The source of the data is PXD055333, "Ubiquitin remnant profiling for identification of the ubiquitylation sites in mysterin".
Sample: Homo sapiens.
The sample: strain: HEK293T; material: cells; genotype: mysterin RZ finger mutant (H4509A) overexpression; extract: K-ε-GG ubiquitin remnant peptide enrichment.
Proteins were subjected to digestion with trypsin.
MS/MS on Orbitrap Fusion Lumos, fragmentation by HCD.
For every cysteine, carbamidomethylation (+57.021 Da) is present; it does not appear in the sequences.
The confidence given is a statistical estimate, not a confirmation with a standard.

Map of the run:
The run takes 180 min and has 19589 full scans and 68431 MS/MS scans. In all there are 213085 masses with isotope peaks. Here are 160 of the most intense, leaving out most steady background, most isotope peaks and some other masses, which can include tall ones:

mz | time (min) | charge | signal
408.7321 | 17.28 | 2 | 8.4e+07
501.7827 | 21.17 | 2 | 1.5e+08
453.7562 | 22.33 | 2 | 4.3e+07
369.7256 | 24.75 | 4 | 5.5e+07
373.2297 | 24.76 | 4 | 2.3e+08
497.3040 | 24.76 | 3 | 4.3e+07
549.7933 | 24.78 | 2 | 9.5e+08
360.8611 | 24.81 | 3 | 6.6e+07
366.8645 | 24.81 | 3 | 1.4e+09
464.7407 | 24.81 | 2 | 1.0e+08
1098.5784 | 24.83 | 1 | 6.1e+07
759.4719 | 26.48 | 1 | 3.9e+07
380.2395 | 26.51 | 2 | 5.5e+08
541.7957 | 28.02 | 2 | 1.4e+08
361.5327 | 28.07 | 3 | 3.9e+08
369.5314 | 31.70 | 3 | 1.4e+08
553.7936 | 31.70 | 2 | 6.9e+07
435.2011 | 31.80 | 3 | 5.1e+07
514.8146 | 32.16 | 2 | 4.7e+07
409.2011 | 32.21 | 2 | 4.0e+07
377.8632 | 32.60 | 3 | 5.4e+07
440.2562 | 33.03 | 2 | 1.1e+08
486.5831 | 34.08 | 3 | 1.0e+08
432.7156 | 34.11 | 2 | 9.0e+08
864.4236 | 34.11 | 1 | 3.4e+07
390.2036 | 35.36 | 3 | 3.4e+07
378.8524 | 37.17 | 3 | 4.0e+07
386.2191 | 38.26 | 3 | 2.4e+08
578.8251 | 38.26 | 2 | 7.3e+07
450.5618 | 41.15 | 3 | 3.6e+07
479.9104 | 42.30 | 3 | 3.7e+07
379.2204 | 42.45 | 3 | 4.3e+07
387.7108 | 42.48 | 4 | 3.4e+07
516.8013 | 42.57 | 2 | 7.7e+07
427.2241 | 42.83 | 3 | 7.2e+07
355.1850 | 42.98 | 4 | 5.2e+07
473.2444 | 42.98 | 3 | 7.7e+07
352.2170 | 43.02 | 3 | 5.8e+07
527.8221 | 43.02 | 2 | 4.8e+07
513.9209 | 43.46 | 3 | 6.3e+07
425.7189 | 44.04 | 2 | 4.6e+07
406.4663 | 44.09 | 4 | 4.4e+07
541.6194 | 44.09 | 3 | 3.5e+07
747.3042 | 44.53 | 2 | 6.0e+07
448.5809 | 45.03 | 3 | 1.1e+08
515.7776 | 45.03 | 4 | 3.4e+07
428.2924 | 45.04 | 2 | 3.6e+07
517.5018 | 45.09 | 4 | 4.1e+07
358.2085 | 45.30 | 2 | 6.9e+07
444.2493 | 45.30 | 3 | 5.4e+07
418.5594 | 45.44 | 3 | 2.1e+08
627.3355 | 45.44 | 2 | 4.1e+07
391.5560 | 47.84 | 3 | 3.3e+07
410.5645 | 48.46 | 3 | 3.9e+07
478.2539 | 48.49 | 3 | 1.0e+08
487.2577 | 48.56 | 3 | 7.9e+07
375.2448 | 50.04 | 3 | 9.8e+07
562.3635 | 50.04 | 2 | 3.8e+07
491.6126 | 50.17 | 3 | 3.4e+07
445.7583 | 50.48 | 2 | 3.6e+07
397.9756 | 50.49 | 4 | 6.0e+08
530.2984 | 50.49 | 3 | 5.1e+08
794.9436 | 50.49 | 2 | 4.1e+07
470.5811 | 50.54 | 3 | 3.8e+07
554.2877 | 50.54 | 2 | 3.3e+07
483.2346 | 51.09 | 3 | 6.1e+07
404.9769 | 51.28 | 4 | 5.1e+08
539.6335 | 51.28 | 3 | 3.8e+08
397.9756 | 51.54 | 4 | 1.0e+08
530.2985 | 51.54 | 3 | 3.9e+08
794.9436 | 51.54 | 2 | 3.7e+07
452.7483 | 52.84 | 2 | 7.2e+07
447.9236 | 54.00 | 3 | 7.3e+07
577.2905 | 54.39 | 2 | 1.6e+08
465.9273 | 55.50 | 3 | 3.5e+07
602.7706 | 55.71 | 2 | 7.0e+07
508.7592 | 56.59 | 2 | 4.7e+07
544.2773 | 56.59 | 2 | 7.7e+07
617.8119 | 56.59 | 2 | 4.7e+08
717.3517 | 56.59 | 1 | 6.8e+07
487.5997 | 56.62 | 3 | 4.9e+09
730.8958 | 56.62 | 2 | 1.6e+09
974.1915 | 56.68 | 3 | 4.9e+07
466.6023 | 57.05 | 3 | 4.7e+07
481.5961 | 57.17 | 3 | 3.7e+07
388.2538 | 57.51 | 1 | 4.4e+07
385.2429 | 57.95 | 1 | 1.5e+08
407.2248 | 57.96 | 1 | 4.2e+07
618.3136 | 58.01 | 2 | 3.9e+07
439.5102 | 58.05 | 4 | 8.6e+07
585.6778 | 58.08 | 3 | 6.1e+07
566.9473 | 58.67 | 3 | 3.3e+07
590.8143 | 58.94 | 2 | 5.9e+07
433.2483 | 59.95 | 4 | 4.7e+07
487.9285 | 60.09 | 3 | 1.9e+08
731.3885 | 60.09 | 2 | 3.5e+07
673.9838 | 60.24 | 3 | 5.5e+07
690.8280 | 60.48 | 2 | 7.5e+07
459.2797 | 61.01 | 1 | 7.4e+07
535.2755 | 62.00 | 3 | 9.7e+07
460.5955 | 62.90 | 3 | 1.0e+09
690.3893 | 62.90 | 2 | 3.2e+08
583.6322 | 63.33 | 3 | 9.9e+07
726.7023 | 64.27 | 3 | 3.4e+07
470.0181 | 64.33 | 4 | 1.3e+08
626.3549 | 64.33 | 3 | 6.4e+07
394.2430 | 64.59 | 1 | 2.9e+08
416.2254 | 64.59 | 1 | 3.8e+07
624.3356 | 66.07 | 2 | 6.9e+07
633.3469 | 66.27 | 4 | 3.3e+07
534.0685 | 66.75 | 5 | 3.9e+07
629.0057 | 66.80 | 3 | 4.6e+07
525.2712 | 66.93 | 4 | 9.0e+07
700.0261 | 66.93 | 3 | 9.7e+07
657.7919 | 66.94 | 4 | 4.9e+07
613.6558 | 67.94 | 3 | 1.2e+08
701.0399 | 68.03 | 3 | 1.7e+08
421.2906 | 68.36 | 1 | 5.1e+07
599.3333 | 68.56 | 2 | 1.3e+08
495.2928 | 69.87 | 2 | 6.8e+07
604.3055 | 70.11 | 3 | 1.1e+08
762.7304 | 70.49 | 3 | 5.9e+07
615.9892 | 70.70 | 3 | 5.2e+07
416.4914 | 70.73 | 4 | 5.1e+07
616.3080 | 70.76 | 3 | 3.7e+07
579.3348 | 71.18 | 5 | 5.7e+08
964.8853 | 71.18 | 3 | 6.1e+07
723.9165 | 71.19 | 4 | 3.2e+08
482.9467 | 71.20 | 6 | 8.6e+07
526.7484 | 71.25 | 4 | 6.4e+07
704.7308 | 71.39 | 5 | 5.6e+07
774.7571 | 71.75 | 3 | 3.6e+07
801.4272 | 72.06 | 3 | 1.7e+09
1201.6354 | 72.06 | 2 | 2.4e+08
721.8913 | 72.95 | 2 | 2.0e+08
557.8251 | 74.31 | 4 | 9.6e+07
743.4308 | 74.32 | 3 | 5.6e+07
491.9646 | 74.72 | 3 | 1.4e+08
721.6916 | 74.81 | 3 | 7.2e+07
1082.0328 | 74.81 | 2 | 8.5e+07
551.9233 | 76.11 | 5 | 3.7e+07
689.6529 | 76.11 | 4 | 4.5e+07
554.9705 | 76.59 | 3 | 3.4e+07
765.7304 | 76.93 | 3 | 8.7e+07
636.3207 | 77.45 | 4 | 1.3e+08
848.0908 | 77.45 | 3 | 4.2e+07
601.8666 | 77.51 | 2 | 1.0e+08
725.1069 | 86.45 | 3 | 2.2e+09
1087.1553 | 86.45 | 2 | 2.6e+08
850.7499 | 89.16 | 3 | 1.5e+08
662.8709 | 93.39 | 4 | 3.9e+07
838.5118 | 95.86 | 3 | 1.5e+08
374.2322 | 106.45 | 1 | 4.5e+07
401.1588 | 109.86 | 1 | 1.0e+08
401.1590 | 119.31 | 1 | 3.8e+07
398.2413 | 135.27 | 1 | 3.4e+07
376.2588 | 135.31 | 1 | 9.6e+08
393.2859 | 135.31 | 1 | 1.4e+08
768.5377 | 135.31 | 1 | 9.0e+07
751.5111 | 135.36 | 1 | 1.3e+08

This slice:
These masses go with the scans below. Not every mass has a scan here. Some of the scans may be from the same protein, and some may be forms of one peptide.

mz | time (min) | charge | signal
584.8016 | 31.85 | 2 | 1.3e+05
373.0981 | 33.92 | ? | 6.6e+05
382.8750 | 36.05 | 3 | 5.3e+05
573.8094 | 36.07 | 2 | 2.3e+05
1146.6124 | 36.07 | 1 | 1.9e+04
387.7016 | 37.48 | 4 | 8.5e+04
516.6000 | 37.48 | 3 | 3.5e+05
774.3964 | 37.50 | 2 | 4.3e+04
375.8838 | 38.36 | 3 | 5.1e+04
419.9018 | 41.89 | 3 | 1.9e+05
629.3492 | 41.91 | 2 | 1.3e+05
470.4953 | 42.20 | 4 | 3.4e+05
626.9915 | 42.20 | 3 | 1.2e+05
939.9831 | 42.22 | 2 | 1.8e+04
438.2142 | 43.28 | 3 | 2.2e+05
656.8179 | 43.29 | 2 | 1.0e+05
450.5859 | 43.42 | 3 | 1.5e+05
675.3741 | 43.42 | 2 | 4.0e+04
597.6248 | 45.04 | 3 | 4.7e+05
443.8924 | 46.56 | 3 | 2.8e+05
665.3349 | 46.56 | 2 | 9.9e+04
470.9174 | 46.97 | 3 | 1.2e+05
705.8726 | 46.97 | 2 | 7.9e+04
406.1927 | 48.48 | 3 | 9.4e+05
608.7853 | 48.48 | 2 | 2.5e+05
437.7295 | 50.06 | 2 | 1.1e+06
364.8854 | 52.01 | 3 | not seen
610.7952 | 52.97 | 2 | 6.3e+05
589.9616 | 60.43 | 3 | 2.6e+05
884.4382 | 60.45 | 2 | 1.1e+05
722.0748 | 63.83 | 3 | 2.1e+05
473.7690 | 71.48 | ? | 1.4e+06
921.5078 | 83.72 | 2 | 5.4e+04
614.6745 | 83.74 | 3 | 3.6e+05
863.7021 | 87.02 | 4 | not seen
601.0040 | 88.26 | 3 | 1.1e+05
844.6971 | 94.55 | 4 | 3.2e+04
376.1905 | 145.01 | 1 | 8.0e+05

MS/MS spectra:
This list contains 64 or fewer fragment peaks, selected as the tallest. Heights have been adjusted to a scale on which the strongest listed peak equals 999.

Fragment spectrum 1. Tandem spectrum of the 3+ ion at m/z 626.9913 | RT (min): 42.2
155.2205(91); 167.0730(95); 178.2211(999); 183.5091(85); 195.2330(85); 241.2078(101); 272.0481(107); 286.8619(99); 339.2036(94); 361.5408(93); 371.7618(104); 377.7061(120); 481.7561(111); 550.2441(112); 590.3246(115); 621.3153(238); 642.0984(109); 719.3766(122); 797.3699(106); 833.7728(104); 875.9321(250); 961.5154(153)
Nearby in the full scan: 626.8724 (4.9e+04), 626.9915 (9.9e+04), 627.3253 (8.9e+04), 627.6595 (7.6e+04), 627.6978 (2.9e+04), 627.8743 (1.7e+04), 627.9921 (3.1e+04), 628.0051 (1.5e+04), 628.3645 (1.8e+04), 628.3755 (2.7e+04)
Proposed sequence: KEESISLMK(gg)ETEGKR (85%)
From: Structural maintenance of chromosomes protein 3 (SMC3, Q9UQE7)
Peaks accounted for: y5 at 590.3246, p-NH3+++ at 621.3153, y6 at 719.3766, y14++ at 875.9321, y7 at 961.5154

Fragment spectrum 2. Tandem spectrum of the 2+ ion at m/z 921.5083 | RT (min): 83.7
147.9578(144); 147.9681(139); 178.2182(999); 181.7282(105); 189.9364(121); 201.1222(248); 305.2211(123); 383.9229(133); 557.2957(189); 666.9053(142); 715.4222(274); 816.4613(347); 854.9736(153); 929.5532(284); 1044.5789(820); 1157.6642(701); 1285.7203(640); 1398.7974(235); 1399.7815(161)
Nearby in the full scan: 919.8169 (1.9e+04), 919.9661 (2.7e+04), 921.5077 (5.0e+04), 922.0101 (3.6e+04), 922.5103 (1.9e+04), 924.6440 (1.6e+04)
Proposed sequence: DISQLQIDLTGALGK(gg)R (90%)
From: Tetratricopeptide repeat protein 27 (TTC27, Q6P3X3)
Peaks accounted for: a2 at 201.1222, b5 at 557.2957, y6 at 715.4222, y7 at 816.4613, y8 at 929.5532, y9 at 1044.5789, y10 at 1157.6642, y11 at 1285.7203, y12 at 1398.7974

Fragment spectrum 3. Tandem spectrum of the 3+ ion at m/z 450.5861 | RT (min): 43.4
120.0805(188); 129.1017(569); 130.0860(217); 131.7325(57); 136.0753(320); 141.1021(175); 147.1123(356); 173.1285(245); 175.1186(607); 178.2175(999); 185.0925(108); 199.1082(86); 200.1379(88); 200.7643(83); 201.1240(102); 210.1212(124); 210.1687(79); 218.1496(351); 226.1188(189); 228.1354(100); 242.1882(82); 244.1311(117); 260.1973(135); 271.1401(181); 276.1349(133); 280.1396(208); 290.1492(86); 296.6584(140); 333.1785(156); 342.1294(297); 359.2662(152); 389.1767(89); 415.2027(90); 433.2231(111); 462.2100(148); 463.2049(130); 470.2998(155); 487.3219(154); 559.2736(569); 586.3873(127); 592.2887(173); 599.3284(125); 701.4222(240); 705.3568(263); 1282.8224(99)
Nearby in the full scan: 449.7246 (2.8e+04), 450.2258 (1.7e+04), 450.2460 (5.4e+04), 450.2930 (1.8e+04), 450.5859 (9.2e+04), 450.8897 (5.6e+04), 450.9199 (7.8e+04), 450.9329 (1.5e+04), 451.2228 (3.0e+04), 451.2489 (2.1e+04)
Proposed sequence: DKYK(gg)DVQVLK (98%)
From: Tetratricopeptide repeat protein 27 (TTC27, Q6P3X3)
Peaks accounted for: y1-H2O at 129.1017, y1-NH3 at 130.0860, imm Y at 136.0753, y1 at 147.1123, b2-H2O at 226.1188, y2-H2O at 242.1882, b2 at 244.1311, y2 at 260.1973, y3 at 359.2662, b3-H2O at 389.1767, y4-NH3 at 470.2998, y4 at 487.3219, y5 at 586.3873, y6 at 701.4222

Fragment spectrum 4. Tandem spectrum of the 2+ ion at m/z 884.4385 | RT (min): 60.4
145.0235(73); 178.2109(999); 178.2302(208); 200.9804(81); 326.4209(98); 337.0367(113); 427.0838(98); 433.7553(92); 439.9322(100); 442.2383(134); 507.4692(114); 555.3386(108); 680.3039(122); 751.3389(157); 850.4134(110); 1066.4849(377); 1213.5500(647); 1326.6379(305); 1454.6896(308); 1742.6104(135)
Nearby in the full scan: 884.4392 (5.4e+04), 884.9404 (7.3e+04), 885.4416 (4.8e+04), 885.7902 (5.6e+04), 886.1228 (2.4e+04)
Proposed sequence: AK(gg)QLFTDVATGEMSR (99%)
From: Tetratricopeptide repeat protein 27 (TTC27, Q6P3X3)
Peaks accounted for: b3 at 442.2383, y6 at 680.3039, y7 at 751.3389, y8 at 850.4134, y10 at 1066.4849, y11 at 1213.5500, y12 at 1326.6379, y13 at 1454.6896

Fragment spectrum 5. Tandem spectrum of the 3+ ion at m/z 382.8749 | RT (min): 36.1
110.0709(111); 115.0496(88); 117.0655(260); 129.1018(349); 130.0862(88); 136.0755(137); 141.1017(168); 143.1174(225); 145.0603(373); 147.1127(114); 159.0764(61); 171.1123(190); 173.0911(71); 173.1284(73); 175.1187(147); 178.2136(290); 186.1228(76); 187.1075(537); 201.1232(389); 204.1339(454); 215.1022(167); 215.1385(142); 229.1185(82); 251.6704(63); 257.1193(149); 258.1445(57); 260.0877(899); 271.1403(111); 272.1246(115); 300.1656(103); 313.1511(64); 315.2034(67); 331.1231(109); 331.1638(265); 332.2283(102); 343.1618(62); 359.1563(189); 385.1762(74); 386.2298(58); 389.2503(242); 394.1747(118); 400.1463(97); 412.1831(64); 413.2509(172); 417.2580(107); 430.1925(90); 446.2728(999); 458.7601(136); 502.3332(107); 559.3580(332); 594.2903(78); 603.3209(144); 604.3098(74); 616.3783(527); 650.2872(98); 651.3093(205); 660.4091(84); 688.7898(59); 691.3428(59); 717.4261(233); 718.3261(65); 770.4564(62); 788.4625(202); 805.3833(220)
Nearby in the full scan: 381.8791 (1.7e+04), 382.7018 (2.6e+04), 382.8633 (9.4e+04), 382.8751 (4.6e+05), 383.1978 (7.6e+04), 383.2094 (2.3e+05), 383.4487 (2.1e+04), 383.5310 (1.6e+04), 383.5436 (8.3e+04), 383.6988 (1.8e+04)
Proposed sequence: SGDVATGLK(gg)GK (99%)
From: Tetratricopeptide repeat protein 27 (TTC27, Q6P3X3)
Peaks accounted for: a2 at 117.0655, y1-H2O at 129.1018, y1-NH3 at 130.0862, int VA-CO at 143.1174, b2 at 145.0603, y1 at 147.1127, int TG at 159.0764, int VA at 171.1123, int AT at 173.0911, y2-H2O at 186.1228, y2-NH3 at 187.1075, y2 at 204.1339, int DV at 215.1022, b3 at 260.0877, int GDV at 272.1246, int K(gg)G at 300.1656, a4 at 331.1638, int GDVA at 343.1618, b4 at 359.1563, b5-H2O at 412.1831, int GLK(gg) at 413.2509, b5 at 430.1925, y3 at 446.2728, y4 at 559.3580, y5 at 616.3783, y6 at 717.4261, y7-H2O at 770.4564, y7 at 788.4625

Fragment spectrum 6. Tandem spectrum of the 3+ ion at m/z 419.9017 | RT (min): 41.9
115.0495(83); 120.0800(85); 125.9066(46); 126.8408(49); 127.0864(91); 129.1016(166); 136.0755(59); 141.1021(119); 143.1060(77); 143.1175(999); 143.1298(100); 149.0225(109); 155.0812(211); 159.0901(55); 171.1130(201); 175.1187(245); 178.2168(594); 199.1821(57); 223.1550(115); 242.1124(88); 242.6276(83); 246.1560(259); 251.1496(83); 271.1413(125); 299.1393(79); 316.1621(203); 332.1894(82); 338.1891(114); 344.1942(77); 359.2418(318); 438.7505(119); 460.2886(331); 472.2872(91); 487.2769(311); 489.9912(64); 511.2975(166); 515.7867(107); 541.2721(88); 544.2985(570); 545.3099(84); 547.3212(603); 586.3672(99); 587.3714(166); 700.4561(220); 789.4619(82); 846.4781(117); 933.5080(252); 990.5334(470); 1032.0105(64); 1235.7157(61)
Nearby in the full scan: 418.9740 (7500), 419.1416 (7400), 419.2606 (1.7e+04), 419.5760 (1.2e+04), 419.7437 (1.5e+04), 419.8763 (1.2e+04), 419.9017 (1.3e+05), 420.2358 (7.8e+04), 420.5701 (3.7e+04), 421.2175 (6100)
Proposed sequence: GLPGSGK(gg)STLAR (99%)
From: 2',3'-cyclic-nucleotide 3'-phosphodiesterase (CNP, P09543)
Peaks accounted for: int PG-CO at 127.0864, a2 at 143.1175, int PG at 155.0812, b2 at 171.1130, y1 at 175.1187, int PGS at 242.1124, y2 at 246.1560, y3 at 359.2418, y4 at 460.2886, int PGSGK(gg) at 541.2721, y10++ at 544.2985, y5 at 547.3212, y6 at 789.4619, y7 at 846.4781, y8 at 933.5080, y9 at 990.5334

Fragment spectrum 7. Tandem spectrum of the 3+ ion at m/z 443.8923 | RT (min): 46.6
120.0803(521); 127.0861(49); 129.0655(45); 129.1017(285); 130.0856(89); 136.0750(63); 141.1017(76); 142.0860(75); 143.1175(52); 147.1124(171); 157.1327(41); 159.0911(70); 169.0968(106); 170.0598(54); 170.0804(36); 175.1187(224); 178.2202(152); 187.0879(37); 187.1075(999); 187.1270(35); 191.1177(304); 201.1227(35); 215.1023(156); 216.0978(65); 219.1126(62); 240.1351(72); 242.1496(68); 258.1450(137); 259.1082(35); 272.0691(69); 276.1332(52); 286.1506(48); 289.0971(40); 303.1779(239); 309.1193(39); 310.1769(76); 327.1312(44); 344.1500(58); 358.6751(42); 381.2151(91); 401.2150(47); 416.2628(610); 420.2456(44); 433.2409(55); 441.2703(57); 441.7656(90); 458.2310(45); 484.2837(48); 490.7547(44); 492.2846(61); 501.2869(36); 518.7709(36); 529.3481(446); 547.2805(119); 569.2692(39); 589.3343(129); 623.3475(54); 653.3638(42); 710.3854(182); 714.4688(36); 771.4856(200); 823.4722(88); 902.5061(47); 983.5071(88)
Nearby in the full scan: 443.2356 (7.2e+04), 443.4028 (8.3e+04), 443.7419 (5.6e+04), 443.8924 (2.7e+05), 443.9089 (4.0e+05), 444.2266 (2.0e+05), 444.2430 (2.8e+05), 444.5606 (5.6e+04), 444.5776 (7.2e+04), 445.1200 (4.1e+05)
Proposed sequence: AFQCLSK(gg)AYK (99%)
From: Tetratricopeptide repeat protein 27 (TTC27, Q6P3X3)
Peaks accounted for: imm F at 120.0803, y1-H2O at 129.1017, y1-NH3 at 130.0856, imm Y at 136.0750, y1 at 147.1124, a2 at 191.1177, b2 at 219.1126, y2 at 310.1769, y3 at 381.2151, int SK(gg)A at 401.2150, y8-H2O++ at 547.2805, y4 at 623.3475, y5 at 710.3854, y6 at 823.4722, y7 at 983.5071

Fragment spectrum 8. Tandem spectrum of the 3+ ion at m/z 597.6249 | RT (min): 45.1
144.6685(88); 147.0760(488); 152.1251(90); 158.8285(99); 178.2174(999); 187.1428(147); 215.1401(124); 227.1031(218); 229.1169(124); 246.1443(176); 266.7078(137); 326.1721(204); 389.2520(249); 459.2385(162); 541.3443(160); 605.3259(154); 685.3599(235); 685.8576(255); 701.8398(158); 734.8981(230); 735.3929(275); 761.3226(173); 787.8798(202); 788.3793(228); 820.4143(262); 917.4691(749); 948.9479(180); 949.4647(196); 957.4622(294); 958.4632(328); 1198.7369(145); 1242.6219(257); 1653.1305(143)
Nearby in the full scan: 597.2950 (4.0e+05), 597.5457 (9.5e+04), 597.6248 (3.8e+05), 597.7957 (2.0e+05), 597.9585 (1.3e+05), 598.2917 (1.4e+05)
Proposed sequence: LTSSCPDLPSQTDK(gg)K (80%); alternatively LTSSCPDLPSQTDKK(gg) (20%)
The peaks do not settle the modification site.
From: Syntaxin-17 (STX17, P56962)
Fragments explained for the first candidate: a2 at 187.1428, b2 at 215.1401, int PDL at 326.1721, y2 at 389.2520, y7++ at 459.2385, y4 at 605.3259, y11++ at 701.8398, b7 at 761.3226, y6 at 820.4143, y7 at 917.4691, y10 at 1242.6219

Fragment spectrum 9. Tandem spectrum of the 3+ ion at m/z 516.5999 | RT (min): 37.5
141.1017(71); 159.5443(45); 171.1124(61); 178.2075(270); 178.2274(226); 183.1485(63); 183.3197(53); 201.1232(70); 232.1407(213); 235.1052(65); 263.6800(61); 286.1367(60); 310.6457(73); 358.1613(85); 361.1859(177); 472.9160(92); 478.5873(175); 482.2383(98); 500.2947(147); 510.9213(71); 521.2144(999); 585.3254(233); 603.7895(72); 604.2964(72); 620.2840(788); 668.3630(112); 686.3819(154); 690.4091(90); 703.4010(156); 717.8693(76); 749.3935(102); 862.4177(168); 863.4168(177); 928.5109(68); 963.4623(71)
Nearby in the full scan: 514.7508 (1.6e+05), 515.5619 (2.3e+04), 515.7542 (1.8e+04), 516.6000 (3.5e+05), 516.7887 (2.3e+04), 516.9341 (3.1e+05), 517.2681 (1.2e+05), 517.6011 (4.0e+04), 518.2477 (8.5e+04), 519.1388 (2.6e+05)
Proposed sequence: KVEEVTK(gg)VCEGR (99%)
From: Nuclear pore glycoprotein p62 (NUP62, P37198)
Peaks accounted for: int VT at 201.1232, y2 at 232.1407, y5++ at 310.6457, int VEE at 358.1613, y3 at 361.1859, y7++ at 482.2383, p-NH3+++ at 510.9213, y4 at 521.2144, b5 at 585.3254, y5 at 620.2840, b6-H2O at 668.3630, y6 at 862.4177, y6 isotope at 863.4168, b7 at 928.5109, y7 at 963.4623

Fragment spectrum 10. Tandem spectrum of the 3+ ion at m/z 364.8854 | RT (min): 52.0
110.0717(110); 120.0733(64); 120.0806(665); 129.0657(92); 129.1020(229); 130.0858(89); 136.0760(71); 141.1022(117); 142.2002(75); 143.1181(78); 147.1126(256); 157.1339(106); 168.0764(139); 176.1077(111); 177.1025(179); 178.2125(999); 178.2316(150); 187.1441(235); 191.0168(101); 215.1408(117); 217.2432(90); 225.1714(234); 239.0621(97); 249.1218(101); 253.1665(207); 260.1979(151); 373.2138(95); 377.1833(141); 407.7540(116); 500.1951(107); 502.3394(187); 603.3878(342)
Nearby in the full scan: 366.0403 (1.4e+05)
Proposed sequence: AGFTITK(gg)LK (99%)
From: Nucleoside diphosphate kinase homolog 7 (NME7, Q9Y5B8)
Peaks accounted for: imm F at 120.0806, b2 at 129.0657, y1-H2O at 129.1020, y1-NH3 at 130.0858, y1 at 147.1126, y2 at 260.1979, b4 at 377.1833, y3 at 502.3394, y4 at 603.3878

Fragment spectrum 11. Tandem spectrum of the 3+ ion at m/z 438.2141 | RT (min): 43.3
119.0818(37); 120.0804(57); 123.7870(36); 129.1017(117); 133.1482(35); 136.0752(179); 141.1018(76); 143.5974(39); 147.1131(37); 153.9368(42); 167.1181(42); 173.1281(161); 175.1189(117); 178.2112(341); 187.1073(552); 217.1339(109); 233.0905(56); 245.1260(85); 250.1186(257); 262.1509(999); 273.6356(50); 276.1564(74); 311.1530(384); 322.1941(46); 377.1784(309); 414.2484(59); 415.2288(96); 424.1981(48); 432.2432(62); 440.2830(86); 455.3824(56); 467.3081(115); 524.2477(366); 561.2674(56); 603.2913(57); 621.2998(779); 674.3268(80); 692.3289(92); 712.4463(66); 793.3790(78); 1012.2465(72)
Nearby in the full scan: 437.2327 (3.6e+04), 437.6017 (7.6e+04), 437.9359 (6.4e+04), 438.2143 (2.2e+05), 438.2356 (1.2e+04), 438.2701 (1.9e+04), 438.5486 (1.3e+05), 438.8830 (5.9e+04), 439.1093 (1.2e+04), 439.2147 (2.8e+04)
Proposed sequence: NYK(gg)TAPFDSR (99%)
From: Cytochrome c oxidase subunit 6B1 (COX6B1, P14854)
Peaks accounted for: imm F at 120.0804, imm Y at 136.0752, y1 at 175.1189, y2-NH3 at 245.1260, a2 at 250.1186, y2 at 262.1509, b4++ at 311.1530, y3 at 377.1784, int K(gg)TA at 415.2288, y4 at 524.2477, b4-H2O at 603.2913, b4 at 621.2998, b5-H2O at 674.3268, b5 at 692.3289, y7 at 793.3790

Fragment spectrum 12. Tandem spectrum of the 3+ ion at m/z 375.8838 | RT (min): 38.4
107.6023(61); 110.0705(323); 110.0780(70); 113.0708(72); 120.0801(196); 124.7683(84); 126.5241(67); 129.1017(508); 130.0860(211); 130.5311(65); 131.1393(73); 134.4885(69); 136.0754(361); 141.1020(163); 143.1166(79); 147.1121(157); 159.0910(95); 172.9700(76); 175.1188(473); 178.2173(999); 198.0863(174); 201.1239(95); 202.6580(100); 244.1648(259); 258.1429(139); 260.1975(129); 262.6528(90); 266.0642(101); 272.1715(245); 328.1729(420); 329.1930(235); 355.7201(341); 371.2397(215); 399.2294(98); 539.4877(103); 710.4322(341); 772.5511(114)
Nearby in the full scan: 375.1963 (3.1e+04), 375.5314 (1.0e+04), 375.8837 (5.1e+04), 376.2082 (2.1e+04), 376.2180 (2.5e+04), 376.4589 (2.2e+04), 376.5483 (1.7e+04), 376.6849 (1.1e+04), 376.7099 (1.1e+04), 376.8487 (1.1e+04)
Proposed sequence: LGSASPK(gg)VPR (99%)
From: Signal-induced proliferation-associated protein 1 (SIPA1, Q96FS4)
Peaks accounted for: a2 at 143.1166, y1 at 175.1188, b3 at 258.1429, y2 at 272.1715, y5++ at 355.7201, y3 at 371.2397, y6++ at 399.2294, y5 at 710.4322

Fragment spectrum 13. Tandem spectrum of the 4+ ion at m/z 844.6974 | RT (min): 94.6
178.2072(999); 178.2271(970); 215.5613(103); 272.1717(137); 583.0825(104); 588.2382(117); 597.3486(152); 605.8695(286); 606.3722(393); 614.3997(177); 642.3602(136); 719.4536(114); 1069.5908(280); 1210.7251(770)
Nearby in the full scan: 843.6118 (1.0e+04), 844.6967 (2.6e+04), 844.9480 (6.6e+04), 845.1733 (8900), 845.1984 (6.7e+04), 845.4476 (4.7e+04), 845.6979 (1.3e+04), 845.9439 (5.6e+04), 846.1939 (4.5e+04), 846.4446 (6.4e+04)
Proposed sequence: NGPGFHNDIDSNSTIQEILIPASK(gg)VGLVIGR (60%)
From: Far upstream element-binding protein 3 (FUBP3, Q96I24), if the peptide is right
Peaks accounted for: y11-NH3++ at 597.3486, y11++ at 605.8695, y11++ isotope at 606.3722, y6 at 614.3997, y11 at 1210.7251

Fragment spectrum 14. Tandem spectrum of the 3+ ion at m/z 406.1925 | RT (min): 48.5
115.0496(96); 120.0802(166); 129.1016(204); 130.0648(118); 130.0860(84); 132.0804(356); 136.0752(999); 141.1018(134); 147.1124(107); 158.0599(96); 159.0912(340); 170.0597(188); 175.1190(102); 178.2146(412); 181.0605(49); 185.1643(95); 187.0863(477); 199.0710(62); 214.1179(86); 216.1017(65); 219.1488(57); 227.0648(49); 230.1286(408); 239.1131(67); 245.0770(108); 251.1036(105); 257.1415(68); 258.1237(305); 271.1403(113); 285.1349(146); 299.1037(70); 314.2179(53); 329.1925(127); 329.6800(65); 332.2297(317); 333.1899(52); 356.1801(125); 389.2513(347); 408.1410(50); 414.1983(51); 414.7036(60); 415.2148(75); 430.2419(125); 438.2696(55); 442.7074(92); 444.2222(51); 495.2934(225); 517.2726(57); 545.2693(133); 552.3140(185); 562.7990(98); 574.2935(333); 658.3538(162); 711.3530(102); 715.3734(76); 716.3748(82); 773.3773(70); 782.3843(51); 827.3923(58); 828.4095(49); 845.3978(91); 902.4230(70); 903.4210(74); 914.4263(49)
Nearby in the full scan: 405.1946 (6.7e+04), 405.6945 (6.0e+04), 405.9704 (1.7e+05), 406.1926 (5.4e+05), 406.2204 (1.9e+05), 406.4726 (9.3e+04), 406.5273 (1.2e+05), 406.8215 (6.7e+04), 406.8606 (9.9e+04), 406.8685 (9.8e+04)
Proposed sequence: AWEDYYK(gg)K (98%)
From: Far upstream element-binding protein 3 (FUBP3, Q96I24)
Peaks accounted for: y1-H2O at 129.1016, y1-NH3 at 130.0860, imm Y at 136.0752, y1 at 147.1124, imm W at 159.0912, a2 at 230.1286, b2 at 258.1237, y2 at 389.2513, int EDY at 408.1410, y3 at 552.3140, y4 at 715.3734

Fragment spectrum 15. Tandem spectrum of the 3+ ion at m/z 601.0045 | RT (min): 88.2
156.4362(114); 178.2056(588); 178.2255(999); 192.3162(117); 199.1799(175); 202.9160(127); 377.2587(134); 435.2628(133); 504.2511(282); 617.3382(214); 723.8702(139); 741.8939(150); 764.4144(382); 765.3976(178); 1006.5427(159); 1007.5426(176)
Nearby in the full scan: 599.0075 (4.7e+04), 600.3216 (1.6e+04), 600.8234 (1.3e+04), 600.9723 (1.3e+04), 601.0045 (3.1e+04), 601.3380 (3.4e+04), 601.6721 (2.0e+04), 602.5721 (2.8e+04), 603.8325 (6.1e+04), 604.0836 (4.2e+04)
Proposed sequence: EPLIATAVK(gg)FLQNSR (90%)
From: Peroxisomal membrane protein PEX14 (PEX14, O75381)
Peaks accounted for: b4-H2O at 435.2628, y4 at 504.2511, y5 at 617.3382, y6 at 764.4144, y7 at 1006.5427, y7 isotope at 1007.5426

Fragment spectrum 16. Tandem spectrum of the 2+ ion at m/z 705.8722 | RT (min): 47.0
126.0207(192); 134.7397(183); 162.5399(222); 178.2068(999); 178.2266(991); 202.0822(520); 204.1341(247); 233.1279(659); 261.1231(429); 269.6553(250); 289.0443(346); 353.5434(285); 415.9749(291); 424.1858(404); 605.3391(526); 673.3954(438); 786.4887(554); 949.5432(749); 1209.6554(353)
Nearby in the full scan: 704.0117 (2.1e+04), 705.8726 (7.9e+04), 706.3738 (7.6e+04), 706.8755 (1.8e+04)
Proposed sequence: SNPYYIVK(gg)QGK (95%)
From: Structural maintenance of chromosomes protein 3 (SMC3, Q9UQE7)
Peaks accounted for: b2 at 202.0822, y2 at 204.1341, int PYY at 424.1858, y9++ at 605.3391, y5 at 673.3954, y6 at 786.4887, y7 at 949.5432, y9 at 1209.6554

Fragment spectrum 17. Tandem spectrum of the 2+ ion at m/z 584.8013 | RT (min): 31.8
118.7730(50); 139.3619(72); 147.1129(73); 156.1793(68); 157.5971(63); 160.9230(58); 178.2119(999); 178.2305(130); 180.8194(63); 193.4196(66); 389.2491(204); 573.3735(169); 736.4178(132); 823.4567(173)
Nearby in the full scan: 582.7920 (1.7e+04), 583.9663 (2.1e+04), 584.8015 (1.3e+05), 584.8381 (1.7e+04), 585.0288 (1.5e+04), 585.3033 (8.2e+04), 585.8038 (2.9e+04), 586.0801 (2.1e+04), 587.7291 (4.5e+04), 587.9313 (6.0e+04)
Proposed sequence: GSSNSYAIK(gg)K (85%)
From: Small ribosomal subunit protein uS7 (RPS5, P46782)
Peaks accounted for: y1 at 147.1129, y2 at 389.2491, y4 at 573.3735, y6 at 823.4567

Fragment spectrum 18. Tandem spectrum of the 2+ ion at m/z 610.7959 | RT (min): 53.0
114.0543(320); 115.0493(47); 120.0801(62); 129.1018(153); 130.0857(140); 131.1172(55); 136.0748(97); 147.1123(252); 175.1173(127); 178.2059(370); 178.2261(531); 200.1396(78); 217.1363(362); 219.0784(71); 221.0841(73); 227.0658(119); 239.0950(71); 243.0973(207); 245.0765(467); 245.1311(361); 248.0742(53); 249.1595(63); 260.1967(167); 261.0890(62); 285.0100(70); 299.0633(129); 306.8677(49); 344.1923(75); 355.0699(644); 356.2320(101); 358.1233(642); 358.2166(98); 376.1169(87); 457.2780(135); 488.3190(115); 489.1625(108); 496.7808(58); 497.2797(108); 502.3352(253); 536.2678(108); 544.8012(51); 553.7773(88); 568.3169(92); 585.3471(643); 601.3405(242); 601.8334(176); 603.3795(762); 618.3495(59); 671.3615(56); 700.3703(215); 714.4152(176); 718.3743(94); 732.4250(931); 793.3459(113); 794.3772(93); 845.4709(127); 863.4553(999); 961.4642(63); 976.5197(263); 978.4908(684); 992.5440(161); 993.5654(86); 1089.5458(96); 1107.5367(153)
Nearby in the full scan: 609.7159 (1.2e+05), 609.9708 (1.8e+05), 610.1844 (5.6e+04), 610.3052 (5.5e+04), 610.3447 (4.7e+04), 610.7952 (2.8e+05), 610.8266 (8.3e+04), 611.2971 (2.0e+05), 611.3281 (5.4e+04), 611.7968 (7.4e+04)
Proposed sequence: (ac)-AEDMETK(gg)IK (99%)
From: Cytochrome c oxidase subunit 6B1 (COX6B1, P14854)
Peaks accounted for: b1 at 114.0543, y1-H2O at 129.1018, y1-NH3 at 130.0857, y1 at 147.1123, int ED-H2O at 227.0658, b2 at 243.0973, int ED at 245.0765, y2 at 260.1967, int ME at 261.0890, int TK(gg) at 344.1923, b3 at 358.1233, int EDM at 376.1169, int TK(gg)I at 457.2780, b4 at 489.1625, y3 at 502.3352, y4 at 603.3795, y5-H2O at 714.4152, y5 at 732.4250, y6 at 863.4553, y7-NH3 at 961.4642, y7 at 978.4908, y8 at 1107.5367

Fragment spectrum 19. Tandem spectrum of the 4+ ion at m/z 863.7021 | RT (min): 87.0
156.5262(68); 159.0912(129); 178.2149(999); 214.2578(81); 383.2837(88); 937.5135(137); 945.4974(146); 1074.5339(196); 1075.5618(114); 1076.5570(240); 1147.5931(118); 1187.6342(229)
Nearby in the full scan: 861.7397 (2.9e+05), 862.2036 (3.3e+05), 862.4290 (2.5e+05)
Proposed sequence: IQELAHELAAAK(gg)ATTSTNWILESQNINELK with an M+1 precursor (60%)
From: Peroxisomal membrane protein PEX14 (PEX14, O75381), if the peptide is right
Peaks accounted for: imm W at 159.0912, y8 at 945.4974, y9 at 1074.5339, b10 at 1076.5570, b11 at 1147.5931, y10 at 1187.6342

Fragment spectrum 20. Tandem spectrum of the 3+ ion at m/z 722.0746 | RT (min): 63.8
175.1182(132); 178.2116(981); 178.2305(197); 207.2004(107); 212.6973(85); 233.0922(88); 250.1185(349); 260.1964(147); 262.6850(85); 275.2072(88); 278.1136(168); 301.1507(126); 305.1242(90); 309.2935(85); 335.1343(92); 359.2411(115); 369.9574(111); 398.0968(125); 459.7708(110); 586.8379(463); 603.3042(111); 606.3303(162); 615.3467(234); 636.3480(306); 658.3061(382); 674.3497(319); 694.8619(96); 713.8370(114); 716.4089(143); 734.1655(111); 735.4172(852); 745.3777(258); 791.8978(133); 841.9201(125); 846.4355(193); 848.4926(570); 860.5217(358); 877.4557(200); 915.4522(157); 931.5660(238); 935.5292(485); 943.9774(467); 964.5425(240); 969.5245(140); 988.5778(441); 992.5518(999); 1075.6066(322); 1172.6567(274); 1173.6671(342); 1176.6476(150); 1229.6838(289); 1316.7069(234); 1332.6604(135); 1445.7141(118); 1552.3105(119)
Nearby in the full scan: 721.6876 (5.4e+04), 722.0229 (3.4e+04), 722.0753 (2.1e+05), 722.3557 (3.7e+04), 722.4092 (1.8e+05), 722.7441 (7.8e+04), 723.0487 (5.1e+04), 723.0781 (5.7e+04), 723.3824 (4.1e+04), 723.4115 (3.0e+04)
Proposed sequence: (ac)-SGPRPVVLSGPSGAGK(gg)STLLK (98%)
From: Guanylate kinase (GUK1, Q16774)
Peaks accounted for: y2 at 260.1964, y11++ at 586.8379, y12-H2O++ at 606.3303, y12++ at 615.3467, b6 at 636.3480, p-NH3+++ at 716.4089, b7 at 735.4172, b8 at 848.4926, y7 at 860.5217, y8 at 931.5660, b9 at 935.5292, y9 at 988.5778, b10 at 992.5518, y10 at 1075.6066, y11 at 1172.6567, y11 isotope at 1173.6671, b12 at 1176.6476, y12 at 1229.6838, y13 at 1316.7069

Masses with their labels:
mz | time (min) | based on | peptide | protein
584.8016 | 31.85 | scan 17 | GSSNSYAIK(gg)K | RPS5
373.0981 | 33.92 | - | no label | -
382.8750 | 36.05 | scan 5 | SGDVATGLK(gg)GK | TTC27
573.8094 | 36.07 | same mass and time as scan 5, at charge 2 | SGDVATGLK(gg)GK | TTC27
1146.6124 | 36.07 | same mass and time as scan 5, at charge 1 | SGDVATGLK(gg)GK | TTC27
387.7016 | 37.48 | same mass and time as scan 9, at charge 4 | KVEEVTK(gg)VCEGR | NUP62
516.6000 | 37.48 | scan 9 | KVEEVTK(gg)VCEGR | NUP62
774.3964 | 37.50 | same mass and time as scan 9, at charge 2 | KVEEVTK(gg)VCEGR | NUP62
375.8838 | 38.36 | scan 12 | LGSASPK(gg)VPR | SIPA1
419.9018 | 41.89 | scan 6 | GLPGSGK(gg)STLAR | CNP
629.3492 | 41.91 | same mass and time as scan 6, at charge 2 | GLPGSGK(gg)STLAR | CNP
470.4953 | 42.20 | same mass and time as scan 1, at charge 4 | KEESISLMK(gg)ETEGKR | SMC3
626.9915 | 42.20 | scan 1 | KEESISLMK(gg)ETEGKR | SMC3
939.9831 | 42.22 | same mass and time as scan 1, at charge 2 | KEESISLMK(gg)ETEGKR | SMC3
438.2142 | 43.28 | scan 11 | NYK(gg)TAPFDSR | COX6B1
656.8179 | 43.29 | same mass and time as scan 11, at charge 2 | NYK(gg)TAPFDSR | COX6B1
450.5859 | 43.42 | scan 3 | DKYK(gg)DVQVLK | TTC27
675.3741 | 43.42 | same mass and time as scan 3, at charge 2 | DKYK(gg)DVQVLK | TTC27
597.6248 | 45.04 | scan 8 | LTSSCPDLPSQTDK(gg)K (site uncertain) | STX17
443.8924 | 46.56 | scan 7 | AFQCLSK(gg)AYK | TTC27
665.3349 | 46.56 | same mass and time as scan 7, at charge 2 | AFQCLSK(gg)AYK | TTC27
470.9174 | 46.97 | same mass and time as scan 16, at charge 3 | SNPYYIVK(gg)QGK | SMC3
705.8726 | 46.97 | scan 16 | SNPYYIVK(gg)QGK | SMC3
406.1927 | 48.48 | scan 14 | AWEDYYK(gg)K | FUBP3
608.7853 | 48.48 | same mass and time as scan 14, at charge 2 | AWEDYYK(gg)K | FUBP3
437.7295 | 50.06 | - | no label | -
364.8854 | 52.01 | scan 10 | AGFTITK(gg)LK | NME7
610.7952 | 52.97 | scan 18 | (ac)-AEDMETK(gg)IK | COX6B1
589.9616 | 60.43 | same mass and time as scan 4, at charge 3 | AK(gg)QLFTDVATGEMSR | TTC27
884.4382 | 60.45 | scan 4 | AK(gg)QLFTDVATGEMSR | TTC27
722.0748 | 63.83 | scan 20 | (ac)-SGPRPVVLSGPSGAGK(gg)STLLK | GUK1
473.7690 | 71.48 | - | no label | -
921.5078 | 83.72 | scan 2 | DISQLQIDLTGALGK(gg)R | TTC27
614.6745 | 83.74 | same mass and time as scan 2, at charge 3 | DISQLQIDLTGALGK(gg)R | TTC27
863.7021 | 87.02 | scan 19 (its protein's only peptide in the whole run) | IQELAHELAAAK(gg)ATTSTNWILESQNINELK with an M+1 precursor (uncertain) | PEX14, if the peptide is right (rests on one peptide)
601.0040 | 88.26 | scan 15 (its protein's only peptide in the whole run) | EPLIATAVK(gg)FLQNSR | PEX14 (rests on one peptide)
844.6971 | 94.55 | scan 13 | NGPGFHNDIDSNSTIQEILIPASK(gg)VGLVIGR (uncertain) | FUBP3, if the peptide is right
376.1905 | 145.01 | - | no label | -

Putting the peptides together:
- Scans 1 and 16: 2 peptides of Structural maintenance of chromosomes protein 3 (SMC3, Q9UQE7). These scans cover residues 133-143 and 172-186 of its 1217 residues.
- Scans 2, 3, 4, 5 and 7: 5 peptides of Tetratricopeptide repeat protein 27 (TTC27, Q6P3X3). These scans cover residues 259-274, 660-669, 683-693, 733-742 and 802-816 of its 843 residues.
- Scans 11 and 18: 2 peptides of Cytochrome c oxidase subunit 6B1 (COX6B1, P14854). These scans cover residues 2-20 of its 86 residues.